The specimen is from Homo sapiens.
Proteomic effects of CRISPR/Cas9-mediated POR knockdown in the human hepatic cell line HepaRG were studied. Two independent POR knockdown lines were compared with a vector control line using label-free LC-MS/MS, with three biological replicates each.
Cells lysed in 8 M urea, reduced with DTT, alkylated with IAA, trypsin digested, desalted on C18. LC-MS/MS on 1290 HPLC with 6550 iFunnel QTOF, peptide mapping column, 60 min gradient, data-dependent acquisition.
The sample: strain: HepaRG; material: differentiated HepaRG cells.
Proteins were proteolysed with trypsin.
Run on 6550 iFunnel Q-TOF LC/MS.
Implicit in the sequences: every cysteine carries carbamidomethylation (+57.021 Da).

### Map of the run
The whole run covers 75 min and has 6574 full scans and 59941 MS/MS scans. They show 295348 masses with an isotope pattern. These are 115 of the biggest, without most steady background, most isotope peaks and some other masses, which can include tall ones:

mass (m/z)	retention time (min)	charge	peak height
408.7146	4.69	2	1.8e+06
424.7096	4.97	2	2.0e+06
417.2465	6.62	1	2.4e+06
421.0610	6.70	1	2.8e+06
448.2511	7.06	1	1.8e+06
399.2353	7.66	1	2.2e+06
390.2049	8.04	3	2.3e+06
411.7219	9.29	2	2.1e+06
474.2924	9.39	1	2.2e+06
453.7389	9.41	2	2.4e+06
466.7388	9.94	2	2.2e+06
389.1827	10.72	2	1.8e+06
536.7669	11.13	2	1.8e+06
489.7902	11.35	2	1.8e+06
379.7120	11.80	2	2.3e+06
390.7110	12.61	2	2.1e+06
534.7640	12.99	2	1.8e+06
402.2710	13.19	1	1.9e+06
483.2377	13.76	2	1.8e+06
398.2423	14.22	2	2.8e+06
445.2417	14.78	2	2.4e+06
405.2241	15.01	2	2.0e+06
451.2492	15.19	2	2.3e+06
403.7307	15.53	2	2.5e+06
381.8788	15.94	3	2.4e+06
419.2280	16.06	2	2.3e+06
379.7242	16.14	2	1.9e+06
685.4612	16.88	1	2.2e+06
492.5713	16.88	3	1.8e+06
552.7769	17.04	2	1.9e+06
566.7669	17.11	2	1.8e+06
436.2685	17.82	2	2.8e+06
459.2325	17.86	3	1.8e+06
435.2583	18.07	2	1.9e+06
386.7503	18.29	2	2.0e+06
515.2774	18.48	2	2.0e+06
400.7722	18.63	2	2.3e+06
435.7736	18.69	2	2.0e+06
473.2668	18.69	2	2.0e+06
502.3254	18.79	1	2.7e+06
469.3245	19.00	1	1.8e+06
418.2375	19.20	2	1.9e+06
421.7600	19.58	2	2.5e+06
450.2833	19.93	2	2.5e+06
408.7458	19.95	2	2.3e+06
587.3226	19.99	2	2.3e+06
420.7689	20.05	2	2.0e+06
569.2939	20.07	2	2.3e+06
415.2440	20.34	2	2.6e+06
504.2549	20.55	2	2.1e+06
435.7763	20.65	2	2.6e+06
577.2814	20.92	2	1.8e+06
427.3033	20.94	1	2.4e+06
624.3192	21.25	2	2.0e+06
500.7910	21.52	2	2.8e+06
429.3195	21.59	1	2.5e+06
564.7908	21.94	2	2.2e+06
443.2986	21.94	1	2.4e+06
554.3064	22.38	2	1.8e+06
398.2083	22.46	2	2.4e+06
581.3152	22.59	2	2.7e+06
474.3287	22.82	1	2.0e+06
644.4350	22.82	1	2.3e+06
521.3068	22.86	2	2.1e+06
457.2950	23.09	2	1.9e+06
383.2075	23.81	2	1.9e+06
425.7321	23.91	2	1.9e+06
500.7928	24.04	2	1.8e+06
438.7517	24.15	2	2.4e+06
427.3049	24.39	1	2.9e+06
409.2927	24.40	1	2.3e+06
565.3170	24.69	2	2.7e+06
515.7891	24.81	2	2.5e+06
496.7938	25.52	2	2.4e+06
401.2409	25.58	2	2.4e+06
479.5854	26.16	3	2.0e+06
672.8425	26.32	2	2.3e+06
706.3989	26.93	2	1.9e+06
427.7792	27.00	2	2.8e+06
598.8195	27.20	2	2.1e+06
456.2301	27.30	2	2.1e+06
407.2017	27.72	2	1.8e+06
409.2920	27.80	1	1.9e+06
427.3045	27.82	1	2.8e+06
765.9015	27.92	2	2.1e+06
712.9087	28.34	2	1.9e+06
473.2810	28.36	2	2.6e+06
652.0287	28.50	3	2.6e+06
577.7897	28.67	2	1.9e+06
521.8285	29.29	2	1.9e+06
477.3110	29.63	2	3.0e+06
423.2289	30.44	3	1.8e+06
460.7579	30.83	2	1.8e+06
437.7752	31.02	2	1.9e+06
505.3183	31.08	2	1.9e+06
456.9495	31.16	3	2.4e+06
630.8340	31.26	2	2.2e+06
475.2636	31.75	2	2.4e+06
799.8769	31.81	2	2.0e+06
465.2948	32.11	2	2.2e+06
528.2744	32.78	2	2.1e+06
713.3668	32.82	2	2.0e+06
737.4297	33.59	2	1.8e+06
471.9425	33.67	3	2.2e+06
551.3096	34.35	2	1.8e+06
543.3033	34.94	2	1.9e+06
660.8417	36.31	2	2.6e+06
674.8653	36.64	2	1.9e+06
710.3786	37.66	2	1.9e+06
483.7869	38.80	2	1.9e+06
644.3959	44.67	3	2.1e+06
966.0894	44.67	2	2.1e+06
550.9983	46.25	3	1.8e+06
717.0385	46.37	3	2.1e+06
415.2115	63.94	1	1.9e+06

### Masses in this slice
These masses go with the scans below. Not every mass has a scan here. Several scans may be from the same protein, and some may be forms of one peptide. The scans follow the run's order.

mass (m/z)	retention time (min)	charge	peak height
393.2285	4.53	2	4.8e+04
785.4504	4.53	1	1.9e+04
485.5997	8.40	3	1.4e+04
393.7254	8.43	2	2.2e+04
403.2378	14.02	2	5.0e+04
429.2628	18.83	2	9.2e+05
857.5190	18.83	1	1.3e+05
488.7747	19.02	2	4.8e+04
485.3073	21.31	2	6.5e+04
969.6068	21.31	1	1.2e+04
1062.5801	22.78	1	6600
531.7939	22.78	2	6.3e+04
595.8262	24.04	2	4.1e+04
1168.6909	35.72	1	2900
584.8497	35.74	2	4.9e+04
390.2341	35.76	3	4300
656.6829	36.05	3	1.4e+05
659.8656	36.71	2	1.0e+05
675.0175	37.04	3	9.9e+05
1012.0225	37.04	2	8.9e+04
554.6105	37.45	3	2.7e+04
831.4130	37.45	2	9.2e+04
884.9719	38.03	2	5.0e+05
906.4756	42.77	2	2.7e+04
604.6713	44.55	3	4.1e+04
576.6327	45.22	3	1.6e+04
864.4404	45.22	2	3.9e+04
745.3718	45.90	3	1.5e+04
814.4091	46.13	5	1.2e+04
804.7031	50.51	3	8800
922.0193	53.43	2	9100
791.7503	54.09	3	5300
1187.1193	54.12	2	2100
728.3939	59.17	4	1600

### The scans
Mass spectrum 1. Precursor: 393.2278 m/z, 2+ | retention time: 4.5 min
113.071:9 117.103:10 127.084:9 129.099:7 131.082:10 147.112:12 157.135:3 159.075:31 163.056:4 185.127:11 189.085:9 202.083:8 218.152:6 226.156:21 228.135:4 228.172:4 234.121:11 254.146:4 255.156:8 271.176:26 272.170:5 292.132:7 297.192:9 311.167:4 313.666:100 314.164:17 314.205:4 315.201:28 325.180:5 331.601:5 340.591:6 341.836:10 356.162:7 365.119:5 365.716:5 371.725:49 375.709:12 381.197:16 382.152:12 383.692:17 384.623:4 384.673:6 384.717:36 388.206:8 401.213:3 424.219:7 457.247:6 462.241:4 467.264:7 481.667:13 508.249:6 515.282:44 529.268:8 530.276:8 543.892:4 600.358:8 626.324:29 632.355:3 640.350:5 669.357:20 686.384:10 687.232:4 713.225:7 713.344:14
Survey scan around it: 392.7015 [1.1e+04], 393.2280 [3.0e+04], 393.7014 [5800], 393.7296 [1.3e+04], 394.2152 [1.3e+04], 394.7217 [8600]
Fragment matches: 147.11 y1 +K | 218.15 y2 +A | 315.20 y3 +P | 515.28 y5 +AE | 686.38 y6 +K(carb) | 271.18 b2 +VK(carb) | 297.19 y3-H2O | 669.36 y6-NH3 | 254.15 b2-NH3 | 311.17 b6-H2O 2+ | 384.72 p-NH3 2+
First choice: VK(carb)AEPAK - 90%
Protein: Phosphoglycerate kinase 1 (PGK1, P00558)

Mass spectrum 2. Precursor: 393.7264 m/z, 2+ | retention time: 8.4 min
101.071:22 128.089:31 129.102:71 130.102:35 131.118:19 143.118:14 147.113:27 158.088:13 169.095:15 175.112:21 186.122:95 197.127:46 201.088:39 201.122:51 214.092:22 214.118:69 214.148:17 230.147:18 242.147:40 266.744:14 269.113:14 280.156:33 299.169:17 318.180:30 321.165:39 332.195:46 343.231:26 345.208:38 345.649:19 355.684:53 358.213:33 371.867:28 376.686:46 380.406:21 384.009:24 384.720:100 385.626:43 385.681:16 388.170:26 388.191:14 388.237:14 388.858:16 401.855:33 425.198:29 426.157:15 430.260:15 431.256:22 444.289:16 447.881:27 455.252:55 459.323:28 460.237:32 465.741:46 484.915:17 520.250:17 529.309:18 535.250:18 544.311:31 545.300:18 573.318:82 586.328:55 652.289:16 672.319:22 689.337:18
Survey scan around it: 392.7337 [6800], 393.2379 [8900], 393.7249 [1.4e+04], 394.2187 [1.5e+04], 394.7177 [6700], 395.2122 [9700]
Fragment matches: 147.11 y1 +K | 332.20 y3 +NA | 431.26 y4 +V | 545.30 y5 +N | 242.15 b2 +QL | 455.25 b4 +NV | 129.10 y1-H2O | 201.12 y2-NH3 | 101.07 a1 | 384.72 p-H2O 2+
First choice: QLNVNAK - 60%; else anything else - 40%

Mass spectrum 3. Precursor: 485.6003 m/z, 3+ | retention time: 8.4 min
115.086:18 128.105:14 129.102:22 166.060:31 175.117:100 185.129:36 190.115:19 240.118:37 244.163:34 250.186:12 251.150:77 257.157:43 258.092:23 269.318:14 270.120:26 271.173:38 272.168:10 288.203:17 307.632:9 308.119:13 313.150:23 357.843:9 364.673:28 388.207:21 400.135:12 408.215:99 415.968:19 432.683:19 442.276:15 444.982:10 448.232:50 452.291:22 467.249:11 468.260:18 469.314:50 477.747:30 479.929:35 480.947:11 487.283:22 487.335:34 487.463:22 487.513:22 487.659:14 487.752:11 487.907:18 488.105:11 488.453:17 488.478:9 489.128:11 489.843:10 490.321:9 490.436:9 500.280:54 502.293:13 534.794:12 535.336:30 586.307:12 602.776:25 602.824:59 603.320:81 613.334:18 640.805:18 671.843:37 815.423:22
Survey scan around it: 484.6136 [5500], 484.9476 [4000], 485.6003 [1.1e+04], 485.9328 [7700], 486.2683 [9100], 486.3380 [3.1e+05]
Fragment matches: 175.12 y1 +R | 500.28 y4 +PLD | 602.82 y10 2+ | 251.15 b2 +IH | 388.21 b3 +H | 364.67 b6 2+ +DQP | 468.26 y8-NH3 2+ | 307.63 b5-NH3 2+ | 479.93 p-NH3 3+ | 603.32 y10 2+ M+1
First choice: IHHDQPVKPLDR - 90%
Protein: UDP-glucuronosyltransferase 2B4 (UGT2B4, P06133) (or a close relative)

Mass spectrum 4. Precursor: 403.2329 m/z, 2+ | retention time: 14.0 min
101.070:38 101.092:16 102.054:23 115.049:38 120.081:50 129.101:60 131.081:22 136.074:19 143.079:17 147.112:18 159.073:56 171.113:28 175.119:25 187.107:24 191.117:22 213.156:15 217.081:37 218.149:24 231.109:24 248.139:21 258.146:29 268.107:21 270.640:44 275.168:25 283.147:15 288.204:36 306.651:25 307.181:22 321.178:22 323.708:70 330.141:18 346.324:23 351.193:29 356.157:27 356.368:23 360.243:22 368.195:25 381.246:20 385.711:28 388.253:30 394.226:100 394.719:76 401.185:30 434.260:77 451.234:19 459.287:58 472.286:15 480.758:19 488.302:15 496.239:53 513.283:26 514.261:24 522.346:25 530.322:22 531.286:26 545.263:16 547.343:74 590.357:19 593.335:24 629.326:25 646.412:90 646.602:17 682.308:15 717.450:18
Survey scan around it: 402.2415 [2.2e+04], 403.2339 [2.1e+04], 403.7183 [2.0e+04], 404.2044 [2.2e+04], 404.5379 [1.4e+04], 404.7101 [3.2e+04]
Fragment matches: 147.11 y1 +K | 275.17 y2 +Q | 388.25 y3 +I | 459.29 y4 +A | 530.32 y5 +A | 531.29 b5 | 129.10 y1-H2O | 330.14 b3-NH3 | 513.28 b5-H2O | 514.26 b5-NH3 | 101.07 a1 | 248.14 a2 | 394.23 p-H2O 2+ | 394.72 p-NH3 2+ | 120.08 imm(F)
First choice: QFAAIQK - 98%
Protein: Ubiquitin conjugation factor E4 A (UBE4A, Q14139)

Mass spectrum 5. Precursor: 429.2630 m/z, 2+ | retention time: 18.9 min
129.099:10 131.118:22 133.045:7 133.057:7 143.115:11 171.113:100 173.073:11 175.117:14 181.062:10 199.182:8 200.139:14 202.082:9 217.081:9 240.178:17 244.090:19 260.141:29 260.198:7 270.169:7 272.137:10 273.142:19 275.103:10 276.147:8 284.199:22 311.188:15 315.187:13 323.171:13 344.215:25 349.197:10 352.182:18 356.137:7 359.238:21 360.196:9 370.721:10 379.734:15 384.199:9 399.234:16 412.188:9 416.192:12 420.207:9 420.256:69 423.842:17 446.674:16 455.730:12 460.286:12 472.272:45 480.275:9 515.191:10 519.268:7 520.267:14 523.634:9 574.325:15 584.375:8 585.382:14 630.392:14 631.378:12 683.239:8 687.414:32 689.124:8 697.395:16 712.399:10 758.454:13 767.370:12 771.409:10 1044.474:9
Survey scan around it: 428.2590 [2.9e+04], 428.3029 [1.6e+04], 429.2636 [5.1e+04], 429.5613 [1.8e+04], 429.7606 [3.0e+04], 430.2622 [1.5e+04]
Fragment matches: 175.12 y1 +R | 359.24 y3 +LA | 460.29 y4 +T | 574.33 y5 +N | 687.41 y6 +L | 344.22 y6 2+ | 758.45 y7 +A | 379.73 y7 2+ | 171.11 b2 +VA | 284.20 b3 +L | 370.72 y7-H2O 2+ | 143.12 a2 | 420.26 p-H2O 2+
First choice: VALNTLAR - 95%
Protein: Nicotinate-nucleotide pyrophosphorylase [carboxylating] (QPRT, Q15274)

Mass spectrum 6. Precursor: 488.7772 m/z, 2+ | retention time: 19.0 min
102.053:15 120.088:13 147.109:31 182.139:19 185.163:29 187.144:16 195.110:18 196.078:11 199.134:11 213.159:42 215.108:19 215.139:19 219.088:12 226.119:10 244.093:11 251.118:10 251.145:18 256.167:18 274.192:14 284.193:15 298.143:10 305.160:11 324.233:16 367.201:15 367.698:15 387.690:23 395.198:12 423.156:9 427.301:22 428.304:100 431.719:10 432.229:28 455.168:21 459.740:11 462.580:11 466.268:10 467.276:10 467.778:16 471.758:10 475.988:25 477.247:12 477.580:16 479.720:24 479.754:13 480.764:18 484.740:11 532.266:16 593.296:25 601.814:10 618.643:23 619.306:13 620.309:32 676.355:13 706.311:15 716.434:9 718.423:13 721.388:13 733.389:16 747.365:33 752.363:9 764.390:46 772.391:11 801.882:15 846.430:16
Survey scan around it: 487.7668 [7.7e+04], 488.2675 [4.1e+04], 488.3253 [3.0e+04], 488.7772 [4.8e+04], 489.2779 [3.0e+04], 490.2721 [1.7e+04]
Fragment matches: none
First choice: unassigned

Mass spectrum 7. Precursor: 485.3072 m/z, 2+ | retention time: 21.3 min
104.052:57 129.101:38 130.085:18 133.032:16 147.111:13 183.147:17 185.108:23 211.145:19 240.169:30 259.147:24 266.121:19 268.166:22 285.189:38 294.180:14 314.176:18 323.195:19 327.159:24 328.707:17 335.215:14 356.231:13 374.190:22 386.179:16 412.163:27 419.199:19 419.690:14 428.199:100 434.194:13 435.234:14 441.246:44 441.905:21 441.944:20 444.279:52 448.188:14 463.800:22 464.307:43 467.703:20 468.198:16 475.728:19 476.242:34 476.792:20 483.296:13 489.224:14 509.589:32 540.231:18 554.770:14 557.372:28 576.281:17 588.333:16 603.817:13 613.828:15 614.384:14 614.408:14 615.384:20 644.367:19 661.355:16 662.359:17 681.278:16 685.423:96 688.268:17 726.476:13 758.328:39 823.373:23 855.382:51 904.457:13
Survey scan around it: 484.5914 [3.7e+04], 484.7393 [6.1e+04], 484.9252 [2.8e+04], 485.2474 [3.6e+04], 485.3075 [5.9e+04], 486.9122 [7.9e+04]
Fragment matches: 147.11 y1 +K | 444.28 y4 +PSI | 614.38 y6 +AV | 685.42 y7 +A | 285.19 b2 +IK(carb) | 356.23 b3 +A | 129.10 y1-H2O | 130.09 y1-NH3 | 268.17 b2-NH3 | 476.79 p-NH3 2+
First choice: IK(carb)AAVPSIK - 85%; else anything else - 15%
Protein: Phosphoglycerate kinase 1 (PGK1, P00558)

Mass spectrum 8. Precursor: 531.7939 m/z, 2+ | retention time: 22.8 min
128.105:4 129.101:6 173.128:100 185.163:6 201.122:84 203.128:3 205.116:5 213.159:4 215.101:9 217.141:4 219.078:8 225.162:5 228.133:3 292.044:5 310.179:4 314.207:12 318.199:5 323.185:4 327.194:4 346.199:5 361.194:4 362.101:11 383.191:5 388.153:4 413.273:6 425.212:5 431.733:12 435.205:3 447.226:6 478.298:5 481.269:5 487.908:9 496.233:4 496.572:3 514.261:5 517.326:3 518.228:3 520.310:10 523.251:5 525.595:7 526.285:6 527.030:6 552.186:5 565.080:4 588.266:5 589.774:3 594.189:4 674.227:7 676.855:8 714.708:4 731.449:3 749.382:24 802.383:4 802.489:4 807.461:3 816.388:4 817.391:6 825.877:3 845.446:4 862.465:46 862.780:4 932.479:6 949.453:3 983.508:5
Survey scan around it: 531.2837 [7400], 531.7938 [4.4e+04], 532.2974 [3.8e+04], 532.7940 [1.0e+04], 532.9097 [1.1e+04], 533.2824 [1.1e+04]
Fragment matches: 310.18 y2 +YK | 520.31 y4 +PL | 749.38 y6 +ND | 862.47 y7 +I | 431.73 y7 2+ | 481.27 y8 2+ +V | 201.12 b2 +TV | 314.21 b3 +I | 129.10 y1-H2O | 845.45 y7-NH3 | 173.13 a2 | 185.16 internal VI-CO | 213.16 internal VI | 228.13 internal IN
First choice: TVINDPLYK - 98%
Protein: UDP-glucuronosyltransferase 2B4 (UGT2B4, P06133) (or a close relative)

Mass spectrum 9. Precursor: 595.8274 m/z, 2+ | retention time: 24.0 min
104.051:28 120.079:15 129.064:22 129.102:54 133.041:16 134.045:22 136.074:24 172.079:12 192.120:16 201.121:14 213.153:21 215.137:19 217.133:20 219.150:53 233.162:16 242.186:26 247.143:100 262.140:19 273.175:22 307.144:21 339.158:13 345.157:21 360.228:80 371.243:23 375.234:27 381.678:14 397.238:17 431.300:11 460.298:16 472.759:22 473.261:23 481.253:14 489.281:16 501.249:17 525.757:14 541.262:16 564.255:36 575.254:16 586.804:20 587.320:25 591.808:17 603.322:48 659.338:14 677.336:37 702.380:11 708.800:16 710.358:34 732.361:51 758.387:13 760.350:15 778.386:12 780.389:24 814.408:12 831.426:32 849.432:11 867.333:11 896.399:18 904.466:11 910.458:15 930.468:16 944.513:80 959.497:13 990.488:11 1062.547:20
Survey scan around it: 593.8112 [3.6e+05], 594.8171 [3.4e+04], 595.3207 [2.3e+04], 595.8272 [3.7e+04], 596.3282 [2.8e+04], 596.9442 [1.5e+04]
Fragment matches: 375.23 y3 +VTR | 489.28 y5 +GG | 603.32 y6 +N | 732.36 y7 +E | 831.43 y8 +V | 944.51 y9 +L | 472.76 y9 2+ | 247.14 b2 +FV | 360.23 b3 +L | 702.38 b6 +VEN | 814.41 y8-NH3 | 219.15 a2 | 587.32 p-NH3 2+ | 120.08 imm(F) | 473.26 y9 2+ M+1
First choice: FVLVENGGVTR - 99%
Protein: Starch-binding domain-containing protein 1 (STBD1, O95210)

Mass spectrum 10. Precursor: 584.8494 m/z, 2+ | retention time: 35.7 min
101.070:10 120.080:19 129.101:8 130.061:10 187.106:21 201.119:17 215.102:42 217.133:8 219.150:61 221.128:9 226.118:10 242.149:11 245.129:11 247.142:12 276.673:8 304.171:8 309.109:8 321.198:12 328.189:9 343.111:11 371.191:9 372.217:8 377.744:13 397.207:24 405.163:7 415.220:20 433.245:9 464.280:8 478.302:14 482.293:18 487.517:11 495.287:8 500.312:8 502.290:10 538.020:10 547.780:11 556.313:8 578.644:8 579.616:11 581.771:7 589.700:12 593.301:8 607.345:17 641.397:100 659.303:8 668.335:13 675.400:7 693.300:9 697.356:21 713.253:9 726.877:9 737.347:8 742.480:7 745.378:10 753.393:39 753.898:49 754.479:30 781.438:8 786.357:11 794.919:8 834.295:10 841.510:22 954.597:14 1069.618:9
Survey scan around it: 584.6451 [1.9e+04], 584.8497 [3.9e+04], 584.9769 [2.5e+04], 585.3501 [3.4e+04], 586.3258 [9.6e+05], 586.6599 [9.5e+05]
Fragment matches: 641.40 y6 | 321.20 y6 2+ | 754.48 y7 +L | 377.74 y7 2+ | 841.51 y8 +S | 954.60 y9 +L | 1069.62 y10 +D | 215.10 b2 +VD | 328.19 b3 +L | 415.22 b4 +S | 129.10 y1-H2O | 397.21 b4-H2O | 607.35 b6-H2O | 187.11 a2
First choice: VDLSLPNIGIK - 99%
Protein: Mevalonate kinase (MVK, Q03426)

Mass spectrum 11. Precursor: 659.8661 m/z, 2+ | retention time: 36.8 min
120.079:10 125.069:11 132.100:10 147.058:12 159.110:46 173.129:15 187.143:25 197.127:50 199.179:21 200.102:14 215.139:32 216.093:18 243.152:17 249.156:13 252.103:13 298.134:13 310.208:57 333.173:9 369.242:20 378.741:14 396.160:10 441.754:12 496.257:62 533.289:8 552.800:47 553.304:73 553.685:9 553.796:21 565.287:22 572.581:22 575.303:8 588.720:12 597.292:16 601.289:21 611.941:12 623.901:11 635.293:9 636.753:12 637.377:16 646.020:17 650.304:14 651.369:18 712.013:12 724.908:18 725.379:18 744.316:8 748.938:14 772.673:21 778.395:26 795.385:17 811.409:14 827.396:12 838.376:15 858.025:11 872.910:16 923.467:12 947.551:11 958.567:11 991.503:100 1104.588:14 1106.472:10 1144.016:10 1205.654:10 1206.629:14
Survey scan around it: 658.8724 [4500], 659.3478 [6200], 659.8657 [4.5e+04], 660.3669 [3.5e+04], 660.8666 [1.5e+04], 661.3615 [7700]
Fragment matches: 333.17 y3 +ADK | 533.29 y5 +VT | 795.39 y7 +DF | 991.50 y9 +PV | 496.26 y9 2+ | 1104.59 y10 +L | 552.80 y10 2+ | 1205.65 y11 +T | 215.14 b2 +IT | 197.13 b2-H2O | 310.21 b3-H2O | 187.14 a2 | 120.08 imm(F)
First choice: ITLPVDFVTADK - 99%
Protein: Phosphoglycerate kinase 1 (PGK1, P00558)

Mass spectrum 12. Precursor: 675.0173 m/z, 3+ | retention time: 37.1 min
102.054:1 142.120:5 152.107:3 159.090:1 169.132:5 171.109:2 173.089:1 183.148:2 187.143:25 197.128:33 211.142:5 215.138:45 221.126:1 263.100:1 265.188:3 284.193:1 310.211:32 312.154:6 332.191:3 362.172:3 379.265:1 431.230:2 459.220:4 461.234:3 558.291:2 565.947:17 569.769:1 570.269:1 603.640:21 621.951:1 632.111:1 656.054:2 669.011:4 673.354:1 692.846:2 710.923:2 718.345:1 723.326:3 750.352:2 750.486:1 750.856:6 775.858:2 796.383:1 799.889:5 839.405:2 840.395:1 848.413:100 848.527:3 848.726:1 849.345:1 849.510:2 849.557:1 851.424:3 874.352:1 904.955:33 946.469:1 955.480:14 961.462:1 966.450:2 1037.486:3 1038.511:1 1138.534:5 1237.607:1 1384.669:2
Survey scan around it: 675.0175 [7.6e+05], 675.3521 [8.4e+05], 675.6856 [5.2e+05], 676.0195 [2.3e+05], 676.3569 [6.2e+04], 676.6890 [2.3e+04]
Compared with scan 11, the neutral mass is about 704.31 Da heavier. The peaks in common include scan 11's b2. Shifted by that mass, divided by the ion's charge: scan 11's y3 to 1037.49 (y9 here), y5 to 1237.61 (y11 here), y9 2+ to 848.41 (y15 2+ here), y10 2+ to 904.96 (y16 2+ here).
Fragment matches: 332.19 y3 +NAK | 461.23 y4 +E | 723.33 y6 +FD | 362.17 y6 2+ | 851.42 y7 +K | 966.45 y8 +D | 1037.49 y9 +A | 1138.53 y10 +T | 569.77 y10 2+ | 1237.61 y11 +V | 1384.67 y12 +F | 692.85 y12 2+ | 750.35 y13 2+ +D | 799.89 y14 2+ +V | 848.41 y15 2+ +P | 565.95 y15 3+ | 904.96 y16 2+ +L | 603.64 y16 3+ | 955.48 y17 2+ +T | 215.14 b2 +IT | 839.41 y15-H2O 2+ | 946.47 y17-H2O 2+ | 197.13 b2-H2O | 310.21 b3-H2O | 187.14 a2 | 669.01 p-H2O 3+ | 183.15 internal LP-CO | 211.14 internal LP | 263.10 internal DF | 312.15 internal PVD | 459.22 internal PVDF | 558.29 internal PVDFV | 102.05 imm(E) | 570.27 y10 2+ M+1
First choice: ITLPVDFVTADKFDENAK - 99%
Protein: Phosphoglycerate kinase 1 (PGK1, P00558)

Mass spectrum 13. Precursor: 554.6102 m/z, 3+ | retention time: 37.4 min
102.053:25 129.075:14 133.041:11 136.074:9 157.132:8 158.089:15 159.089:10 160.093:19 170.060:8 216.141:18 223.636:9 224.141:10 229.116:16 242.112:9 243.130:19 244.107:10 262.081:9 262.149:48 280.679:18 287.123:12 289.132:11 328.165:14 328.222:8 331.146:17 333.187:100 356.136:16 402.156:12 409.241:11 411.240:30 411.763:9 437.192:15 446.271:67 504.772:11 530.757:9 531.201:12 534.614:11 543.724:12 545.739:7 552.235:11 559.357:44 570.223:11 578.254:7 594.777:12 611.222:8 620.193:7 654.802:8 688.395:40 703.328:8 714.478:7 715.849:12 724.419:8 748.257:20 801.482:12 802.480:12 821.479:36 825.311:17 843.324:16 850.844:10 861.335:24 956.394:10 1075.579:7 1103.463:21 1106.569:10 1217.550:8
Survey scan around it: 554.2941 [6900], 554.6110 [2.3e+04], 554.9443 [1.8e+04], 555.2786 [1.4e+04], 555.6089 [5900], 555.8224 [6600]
Fragment matches: 262.15 y2 +SR | 333.19 y3 +A | 446.27 y4 +L | 223.64 y4 2+ | 559.36 y5 +I | 688.40 y6 +E | 801.48 y7 +I | 402.16 b5 | 531.20 b6 +E | 748.26 b8 +GC | 861.34 b9 +L | 1103.46 b11 +IE | 843.32 b9-H2O | 158.09 a3 | 102.05 imm(E) | 133.04 imm(C(cam)) | 802.48 y7 M+1
First choice: GAGTDEGCLIEILASR - 99%
Protein: Annexin A4 (ANXA4, P09525)

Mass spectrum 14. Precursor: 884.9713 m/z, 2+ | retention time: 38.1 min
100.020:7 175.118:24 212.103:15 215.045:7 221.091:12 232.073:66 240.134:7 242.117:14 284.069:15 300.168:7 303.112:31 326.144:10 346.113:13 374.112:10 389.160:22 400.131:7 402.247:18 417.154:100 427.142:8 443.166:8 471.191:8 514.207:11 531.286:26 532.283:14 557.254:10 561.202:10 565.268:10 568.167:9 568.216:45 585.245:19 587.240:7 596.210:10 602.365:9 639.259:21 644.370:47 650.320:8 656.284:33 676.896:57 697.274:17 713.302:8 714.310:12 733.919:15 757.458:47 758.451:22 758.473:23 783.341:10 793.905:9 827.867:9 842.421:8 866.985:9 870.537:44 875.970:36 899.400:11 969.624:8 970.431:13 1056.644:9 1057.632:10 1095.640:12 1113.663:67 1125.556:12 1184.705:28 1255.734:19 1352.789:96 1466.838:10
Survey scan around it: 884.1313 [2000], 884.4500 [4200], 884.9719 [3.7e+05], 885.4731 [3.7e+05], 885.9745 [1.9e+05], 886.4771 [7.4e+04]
Fragment matches: 175.12 y1 +R | 402.25 y3 +NL | 531.29 y4 +E | 644.37 y5 +L | 757.46 y6 +L | 870.54 y7 +I | 969.62 y8 +V | 1056.64 y9 +S | 1113.66 y10 +G | 1184.71 y11 +A | 1255.73 y12 +A | 1352.79 y13 +P | 676.90 y13 2+ | 1466.84 y14 +N | 733.92 y14 2+ | 232.07 b2 +AC | 303.11 b3 +A | 417.15 b4 +N | 514.21 b5 +P | 585.25 b6 +A | 656.28 b7 +A | 713.30 b8 +G | 899.40 b10 +SV | 1125.56 b12 +IL | 1095.64 y10-H2O | 400.13 b4-NH3 | 568.22 b6-NH3 | 639.26 b7-NH3 | 389.16 a4 | 875.97 p-H2O 2+ | 212.10 internal NP | 240.13 internal PAA
First choice: ACANPAAGSVILLENLR - 99%
Protein: Phosphoglycerate kinase 1 (PGK1, P00558)

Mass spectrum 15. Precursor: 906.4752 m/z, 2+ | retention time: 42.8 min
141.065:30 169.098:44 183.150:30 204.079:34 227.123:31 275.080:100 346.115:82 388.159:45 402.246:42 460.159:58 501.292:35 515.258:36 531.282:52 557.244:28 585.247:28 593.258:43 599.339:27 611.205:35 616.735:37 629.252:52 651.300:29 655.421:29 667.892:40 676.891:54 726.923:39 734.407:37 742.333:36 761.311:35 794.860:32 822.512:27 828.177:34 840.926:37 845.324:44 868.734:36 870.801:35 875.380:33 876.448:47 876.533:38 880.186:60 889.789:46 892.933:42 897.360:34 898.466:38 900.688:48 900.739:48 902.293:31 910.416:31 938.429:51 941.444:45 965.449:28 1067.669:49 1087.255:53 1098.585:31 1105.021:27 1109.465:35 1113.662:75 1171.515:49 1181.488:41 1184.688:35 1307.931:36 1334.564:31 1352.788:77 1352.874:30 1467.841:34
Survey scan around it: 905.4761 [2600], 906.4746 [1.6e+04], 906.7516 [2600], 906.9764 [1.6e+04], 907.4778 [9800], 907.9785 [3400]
Fragment matches: 402.25 y3 +NLR | 531.28 y4 +E | 1113.66 y10 | 1184.69 y11 +A | 1352.79 y13 +PA | 676.89 y13 2+ | 275.08 b2 +(carb)-AC | 346.12 b3 +A | 460.16 b4 +N | 667.89 y13-H2O 2+ | 840.93 y16-NH3 2+
First choice: (carb)-ACANPAAGSVILLENLR - 40%; else anything else - 60%
Protein: Phosphoglycerate kinase 1 (PGK1, P00558), if the peptide is right

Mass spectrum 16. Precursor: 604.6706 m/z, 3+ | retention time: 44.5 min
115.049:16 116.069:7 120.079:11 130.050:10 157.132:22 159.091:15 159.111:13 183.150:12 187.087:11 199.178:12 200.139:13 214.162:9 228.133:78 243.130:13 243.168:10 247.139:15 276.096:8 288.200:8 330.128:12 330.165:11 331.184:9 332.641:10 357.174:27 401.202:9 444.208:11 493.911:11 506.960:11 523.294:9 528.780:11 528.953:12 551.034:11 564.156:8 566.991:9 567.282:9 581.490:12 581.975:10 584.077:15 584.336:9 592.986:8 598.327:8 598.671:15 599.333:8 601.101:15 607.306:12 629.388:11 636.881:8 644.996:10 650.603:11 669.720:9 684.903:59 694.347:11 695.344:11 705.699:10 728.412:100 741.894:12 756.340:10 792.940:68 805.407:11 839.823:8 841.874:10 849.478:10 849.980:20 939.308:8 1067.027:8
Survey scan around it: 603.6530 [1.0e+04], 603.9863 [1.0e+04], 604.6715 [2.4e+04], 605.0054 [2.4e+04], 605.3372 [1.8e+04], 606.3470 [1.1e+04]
Fragment matches: 629.39 y7 | 684.90 y13 2+ | 728.41 y14 2+ +S | 792.94 y15 2+ +E | 849.48 y16 2+ +L | 115.05 b1 +(carb)-A | 228.13 b2 +L | 357.17 b3 +E | 444.21 b4 +S | 200.14 a2 | 598.67 p-H2O 3+ | 330.17 internal LES | 120.08 imm(F) | 849.98 y16 2+ M+1
First choice: (carb)-ALESPERPFLAILGGAK - 40%; else anything else - 60%
Protein: Phosphoglycerate kinase 1 (PGK1, P00558), if the peptide is right

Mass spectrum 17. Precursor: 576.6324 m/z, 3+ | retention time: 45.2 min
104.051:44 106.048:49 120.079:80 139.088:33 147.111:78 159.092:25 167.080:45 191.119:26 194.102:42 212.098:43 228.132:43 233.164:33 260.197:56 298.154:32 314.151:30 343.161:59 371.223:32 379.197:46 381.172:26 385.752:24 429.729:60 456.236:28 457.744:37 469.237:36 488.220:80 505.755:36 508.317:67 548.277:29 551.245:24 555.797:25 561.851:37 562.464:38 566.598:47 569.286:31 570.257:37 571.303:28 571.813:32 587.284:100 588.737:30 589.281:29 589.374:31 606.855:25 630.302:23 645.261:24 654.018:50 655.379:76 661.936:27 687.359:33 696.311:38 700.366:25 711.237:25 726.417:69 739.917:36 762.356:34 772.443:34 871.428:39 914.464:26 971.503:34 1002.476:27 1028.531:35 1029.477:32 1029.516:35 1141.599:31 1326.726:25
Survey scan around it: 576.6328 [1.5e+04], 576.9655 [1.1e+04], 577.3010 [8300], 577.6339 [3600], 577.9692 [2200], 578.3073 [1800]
Fragment matches: 147.11 y1 +K | 260.20 y2 +L | 508.32 y4 +TF | 655.38 y5 +F | 726.42 y6 +A | 914.46 y8 +GM | 457.74 y8 2+ | 971.50 y9 +G | 1028.53 y10 +G | 1141.60 y11 +I | 571.30 y11 2+ | 343.16 b3 +VNE | 587.28 b5 +MI | 700.37 b6 +I | 871.43 b9 +GGG | 1002.48 b10 +M | 505.76 y10-H2O 2+ | 569.29 b5-H2O | 570.26 b5-NH3 | 228.13 internal IGG | 104.05 imm(M) | 120.08 imm(F)
First choice: VNEMIIGGGMAFTFLK - 99%
Protein: Phosphoglycerate kinase 1 (PGK1, P00558)

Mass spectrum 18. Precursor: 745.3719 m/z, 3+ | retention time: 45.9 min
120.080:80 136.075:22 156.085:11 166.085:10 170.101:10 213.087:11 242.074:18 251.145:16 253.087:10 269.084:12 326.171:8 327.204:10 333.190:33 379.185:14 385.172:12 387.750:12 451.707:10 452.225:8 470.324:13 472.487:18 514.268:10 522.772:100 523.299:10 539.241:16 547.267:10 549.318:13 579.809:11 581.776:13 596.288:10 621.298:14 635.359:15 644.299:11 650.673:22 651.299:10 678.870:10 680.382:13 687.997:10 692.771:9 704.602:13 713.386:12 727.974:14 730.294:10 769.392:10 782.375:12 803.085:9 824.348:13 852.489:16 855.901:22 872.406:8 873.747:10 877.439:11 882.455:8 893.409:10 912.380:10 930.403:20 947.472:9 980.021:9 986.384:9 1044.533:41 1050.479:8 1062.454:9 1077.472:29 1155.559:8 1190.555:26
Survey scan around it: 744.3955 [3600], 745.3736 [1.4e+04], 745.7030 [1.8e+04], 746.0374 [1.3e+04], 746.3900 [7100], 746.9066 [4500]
Fragment matches: 333.19 y2 +WK | 947.47 y8 | 1044.53 y9 +P | 522.77 y9 2+ | 730.29 b6 | 930.40 b8 +SI | 1077.47 b9 +F | 539.24 b9 2+ | 1190.56 b10 +L | 644.30 b11 2+ +P | 385.17 internal PADT | 120.08 imm(F)
First choice: DGFWSHSIFLPADTVVEWK - 90%
Protein: Starch-binding domain-containing protein 1 (STBD1, O95210)

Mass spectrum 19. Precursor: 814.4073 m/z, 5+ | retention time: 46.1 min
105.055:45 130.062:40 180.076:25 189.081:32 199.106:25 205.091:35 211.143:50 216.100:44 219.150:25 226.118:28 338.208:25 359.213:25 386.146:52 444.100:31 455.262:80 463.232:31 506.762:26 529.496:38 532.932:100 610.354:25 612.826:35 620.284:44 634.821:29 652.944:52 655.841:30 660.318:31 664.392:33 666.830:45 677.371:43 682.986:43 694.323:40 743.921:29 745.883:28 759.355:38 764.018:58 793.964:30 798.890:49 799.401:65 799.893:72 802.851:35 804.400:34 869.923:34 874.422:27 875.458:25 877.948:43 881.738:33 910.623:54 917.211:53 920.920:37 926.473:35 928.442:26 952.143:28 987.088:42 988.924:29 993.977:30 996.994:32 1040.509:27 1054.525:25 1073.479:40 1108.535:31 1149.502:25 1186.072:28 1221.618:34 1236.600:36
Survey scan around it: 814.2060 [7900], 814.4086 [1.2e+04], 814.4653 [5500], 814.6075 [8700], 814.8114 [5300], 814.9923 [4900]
Fragment matches: none
First choice: not identified

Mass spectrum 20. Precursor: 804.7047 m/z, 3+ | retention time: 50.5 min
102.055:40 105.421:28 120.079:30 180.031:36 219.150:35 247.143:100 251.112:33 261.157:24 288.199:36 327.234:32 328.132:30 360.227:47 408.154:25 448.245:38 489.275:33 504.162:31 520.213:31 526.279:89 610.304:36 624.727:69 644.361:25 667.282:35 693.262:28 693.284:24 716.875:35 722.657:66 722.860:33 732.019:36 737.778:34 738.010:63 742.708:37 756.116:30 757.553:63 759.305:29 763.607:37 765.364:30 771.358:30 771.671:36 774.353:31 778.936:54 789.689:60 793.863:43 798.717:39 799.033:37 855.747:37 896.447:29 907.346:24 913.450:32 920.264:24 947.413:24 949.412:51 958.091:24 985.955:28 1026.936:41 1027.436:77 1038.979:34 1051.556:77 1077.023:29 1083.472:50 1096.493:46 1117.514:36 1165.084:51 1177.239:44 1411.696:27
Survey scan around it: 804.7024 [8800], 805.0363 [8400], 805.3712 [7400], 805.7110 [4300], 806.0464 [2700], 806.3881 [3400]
Fragment matches: 288.20 y2 +IR | 1051.56 y8 | 526.28 y8 2+ | 722.86 y11 2+ +E(k)LI | 1026.94 y16 2+ | 1083.47 y17 2+ +I | 722.66 y17 3+ | 247.14 b2 +VF | 360.23 b3 +I | 771.36 y12-H2O 2+ | 219.15 a2 | 799.03 p-NH3 3+ | 102.06 imm(E) | 120.08 imm(F) | 1027.44 y16 2+ M+1
First choice: VFIMDSCDELIPEYLNFIR with a potassium ion in place of a proton (+37.956 Da); the site is not settled - 40%; else anything else - 60%
Protein: Heat shock protein HSP 90-beta (HSP90AB1, P08238), if the peptide is right

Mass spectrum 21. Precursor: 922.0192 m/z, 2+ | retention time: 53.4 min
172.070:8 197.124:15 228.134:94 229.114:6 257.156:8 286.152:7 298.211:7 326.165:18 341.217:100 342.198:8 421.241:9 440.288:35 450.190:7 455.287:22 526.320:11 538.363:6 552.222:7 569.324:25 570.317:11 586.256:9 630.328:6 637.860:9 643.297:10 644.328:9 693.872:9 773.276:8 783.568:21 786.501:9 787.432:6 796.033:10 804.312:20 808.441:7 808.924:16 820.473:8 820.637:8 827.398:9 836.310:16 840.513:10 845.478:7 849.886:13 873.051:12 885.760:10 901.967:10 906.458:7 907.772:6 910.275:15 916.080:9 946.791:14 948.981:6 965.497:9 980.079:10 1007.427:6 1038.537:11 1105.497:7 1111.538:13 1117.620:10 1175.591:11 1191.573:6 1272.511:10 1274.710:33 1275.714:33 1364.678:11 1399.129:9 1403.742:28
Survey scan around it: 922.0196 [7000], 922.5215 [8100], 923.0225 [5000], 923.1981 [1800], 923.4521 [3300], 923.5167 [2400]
Fragment matches: 965.50 y8 | 1274.71 y11 +PVI | 637.86 y11 2+ | 1403.74 y12 +E | 808.44 y14 2+ +LV | 228.13 b2 +(carb)-AL | 341.22 b3 +L | 440.29 b4 +V | 569.32 b5 +E | 286.15 y2-H2O | 693.87 y12-NH3 2+ | 298.21 internal LLA | 455.29 internal LLVE | 1275.71 y11 M+1
First choice: (carb)-ALLVEPVINSYLLAER - 40%; else anything else - 60%
Protein: Protein-glutamine gamma-glutamyltransferase 2 (TGM2, P21980), if the peptide is right

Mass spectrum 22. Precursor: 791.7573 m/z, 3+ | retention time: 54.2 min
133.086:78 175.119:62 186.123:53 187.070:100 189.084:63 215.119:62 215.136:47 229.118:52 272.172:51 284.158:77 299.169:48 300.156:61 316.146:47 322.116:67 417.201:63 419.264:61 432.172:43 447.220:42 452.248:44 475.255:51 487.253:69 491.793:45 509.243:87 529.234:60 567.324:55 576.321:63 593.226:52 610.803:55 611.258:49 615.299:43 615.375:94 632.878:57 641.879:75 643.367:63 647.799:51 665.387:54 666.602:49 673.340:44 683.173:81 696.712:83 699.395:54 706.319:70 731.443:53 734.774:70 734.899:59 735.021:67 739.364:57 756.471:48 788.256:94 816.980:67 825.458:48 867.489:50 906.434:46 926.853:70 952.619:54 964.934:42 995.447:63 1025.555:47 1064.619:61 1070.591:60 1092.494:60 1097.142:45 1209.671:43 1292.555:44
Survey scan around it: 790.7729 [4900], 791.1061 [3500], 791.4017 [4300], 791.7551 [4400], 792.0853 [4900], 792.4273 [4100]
Fragment matches: 175.12 y1 +R | 593.23 y4 +ECE | 706.32 y5 +L | 906.43 y7 +IS | 1092.49 y9 +DA | 487.25 b4 | 867.49 b8
First choice: FPEIVAPLLTSIDAISLECER - 90%
Protein: Mevalonate kinase (MVK, Q03426)

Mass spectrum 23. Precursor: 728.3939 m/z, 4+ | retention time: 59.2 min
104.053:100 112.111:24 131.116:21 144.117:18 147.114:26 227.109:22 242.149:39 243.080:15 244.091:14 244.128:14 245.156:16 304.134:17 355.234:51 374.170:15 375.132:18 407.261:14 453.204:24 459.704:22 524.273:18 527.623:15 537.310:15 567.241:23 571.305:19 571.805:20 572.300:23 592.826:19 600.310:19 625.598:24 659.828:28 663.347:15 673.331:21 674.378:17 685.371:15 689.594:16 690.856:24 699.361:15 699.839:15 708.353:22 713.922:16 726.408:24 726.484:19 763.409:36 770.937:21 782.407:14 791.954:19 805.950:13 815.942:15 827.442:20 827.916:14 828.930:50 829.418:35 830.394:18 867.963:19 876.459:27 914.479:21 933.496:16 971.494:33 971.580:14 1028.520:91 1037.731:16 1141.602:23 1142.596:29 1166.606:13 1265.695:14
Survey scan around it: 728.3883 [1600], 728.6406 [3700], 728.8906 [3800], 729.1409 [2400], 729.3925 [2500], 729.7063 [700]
Relative to scan 17, this peptide measures about 1182.67 Da heavier. The peaks in common include scan 17's y1, y6, y8, y9, y10, y11 and y11 2+.
Fragment matches: 147.11 y1 +K | 407.26 y3 +FL | 726.41 y6 +AFT | 914.48 y8 +GM | 971.49 y9 +G | 1028.52 y10 +G | 1141.60 y11 +I | 571.31 y11 2+ | 242.15 b2 +IQ | 355.23 b3 +L | 827.44 b7 | 763.41 b13 2+ | 828.93 b14 2+ +M | 1166.61 b10-NH3 | 1265.70 b11-NH3 | 876.46 b15-H2O 2+ | 933.50 b16-NH3 2+ | 244.09 internal NE | 244.13 internal DK | 375.13 internal NEM | 104.05 imm(M) | 571.81 y11 2+ M+1 | 1142.60 y11 M+1
First choice: IQLINNMLDKVNEMIIGGGMAFTFLK - 90%
Protein: Phosphoglycerate kinase 1 (PGK1, P00558)

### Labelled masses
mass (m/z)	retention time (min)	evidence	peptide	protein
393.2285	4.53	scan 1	VK(carb)AEPAK	PGK1
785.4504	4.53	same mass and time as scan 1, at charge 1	VK(carb)AEPAK	PGK1
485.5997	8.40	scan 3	IHHDQPVKPLDR	UGT2B4 (or a close relative)
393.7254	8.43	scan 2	QLNVNAK (uncertain)	-
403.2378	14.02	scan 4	QFAAIQK	UBE4A
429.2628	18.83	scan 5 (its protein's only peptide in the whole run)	VALNTLAR	QPRT (rests on one peptide)
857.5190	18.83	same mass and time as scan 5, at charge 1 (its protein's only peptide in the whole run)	VALNTLAR	QPRT (rests on one peptide)
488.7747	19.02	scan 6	unknown	-
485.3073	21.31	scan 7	IK(carb)AAVPSIK	PGK1
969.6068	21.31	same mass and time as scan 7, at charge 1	IK(carb)AAVPSIK	PGK1
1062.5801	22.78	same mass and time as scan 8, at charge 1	TVINDPLYK	UGT2B4 (or a close relative)
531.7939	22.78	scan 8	TVINDPLYK	UGT2B4 (or a close relative)
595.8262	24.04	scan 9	FVLVENGGVTR	STBD1
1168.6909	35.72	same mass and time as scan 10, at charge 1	VDLSLPNIGIK	MVK
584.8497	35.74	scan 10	VDLSLPNIGIK	MVK
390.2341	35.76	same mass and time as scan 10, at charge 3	VDLSLPNIGIK	MVK
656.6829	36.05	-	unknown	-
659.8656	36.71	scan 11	ITLPVDFVTADK	PGK1
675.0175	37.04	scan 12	ITLPVDFVTADKFDENAK	PGK1
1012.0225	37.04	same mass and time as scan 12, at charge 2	ITLPVDFVTADKFDENAK	PGK1
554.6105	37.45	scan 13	GAGTDEGCLIEILASR	ANXA4
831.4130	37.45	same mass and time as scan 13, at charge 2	GAGTDEGCLIEILASR	ANXA4
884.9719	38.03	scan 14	ACANPAAGSVILLENLR	PGK1
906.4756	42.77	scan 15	(carb)-ACANPAAGSVILLENLR (only a guess)	PGK1, if the peptide is right
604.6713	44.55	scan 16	(carb)-ALESPERPFLAILGGAK (only a guess)	PGK1, if the peptide is right
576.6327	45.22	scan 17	VNEMIIGGGMAFTFLK	PGK1
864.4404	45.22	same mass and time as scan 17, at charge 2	VNEMIIGGGMAFTFLK	PGK1
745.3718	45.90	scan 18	DGFWSHSIFLPADTVVEWK	STBD1
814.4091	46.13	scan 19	unknown	-
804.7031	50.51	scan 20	VFIMDSCDELIPEYLNFIR with a potassium ion in place of a proton (+37.956 Da) (unlocalised) (only a guess)	HSP90AB1, if the peptide is right
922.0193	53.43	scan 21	(carb)-ALLVEPVINSYLLAER (only a guess)	TGM2, if the peptide is right
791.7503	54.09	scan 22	FPEIVAPLLTSIDAISLECER	MVK
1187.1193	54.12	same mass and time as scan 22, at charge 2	FPEIVAPLLTSIDAISLECER	MVK
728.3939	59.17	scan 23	IQLINNMLDKVNEMIIGGGMAFTFLK	PGK1

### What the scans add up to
- Scans 1, 7, 11, 12, 14, 17 and 23: 7 peptides of Phosphoglycerate kinase 1 (PGK1, P00558). These scans cover residues 40-48, 107-123, 140-146, 221-246 and 280-297 of its 417 residues. Scans 15 and 16 may belong here too.
- Scans 3 and 8: 2 peptides of UDP-glucuronosyltransferase 2B4 (UGT2B4, P06133). These scans cover residues 431-439 and 448-459 of its 528 residues. Each could also come from a close relative.
- Scans 9 and 18: 2 peptides of Starch-binding domain-containing protein 1 (STBD1, O95210). These scans cover residues 304-333 of its 358 residues.
- Scans 10 and 22: 2 peptides of Mevalonate kinase (MVK, Q03426). These scans cover residues 49-59 and 257-277 of its 396 residues.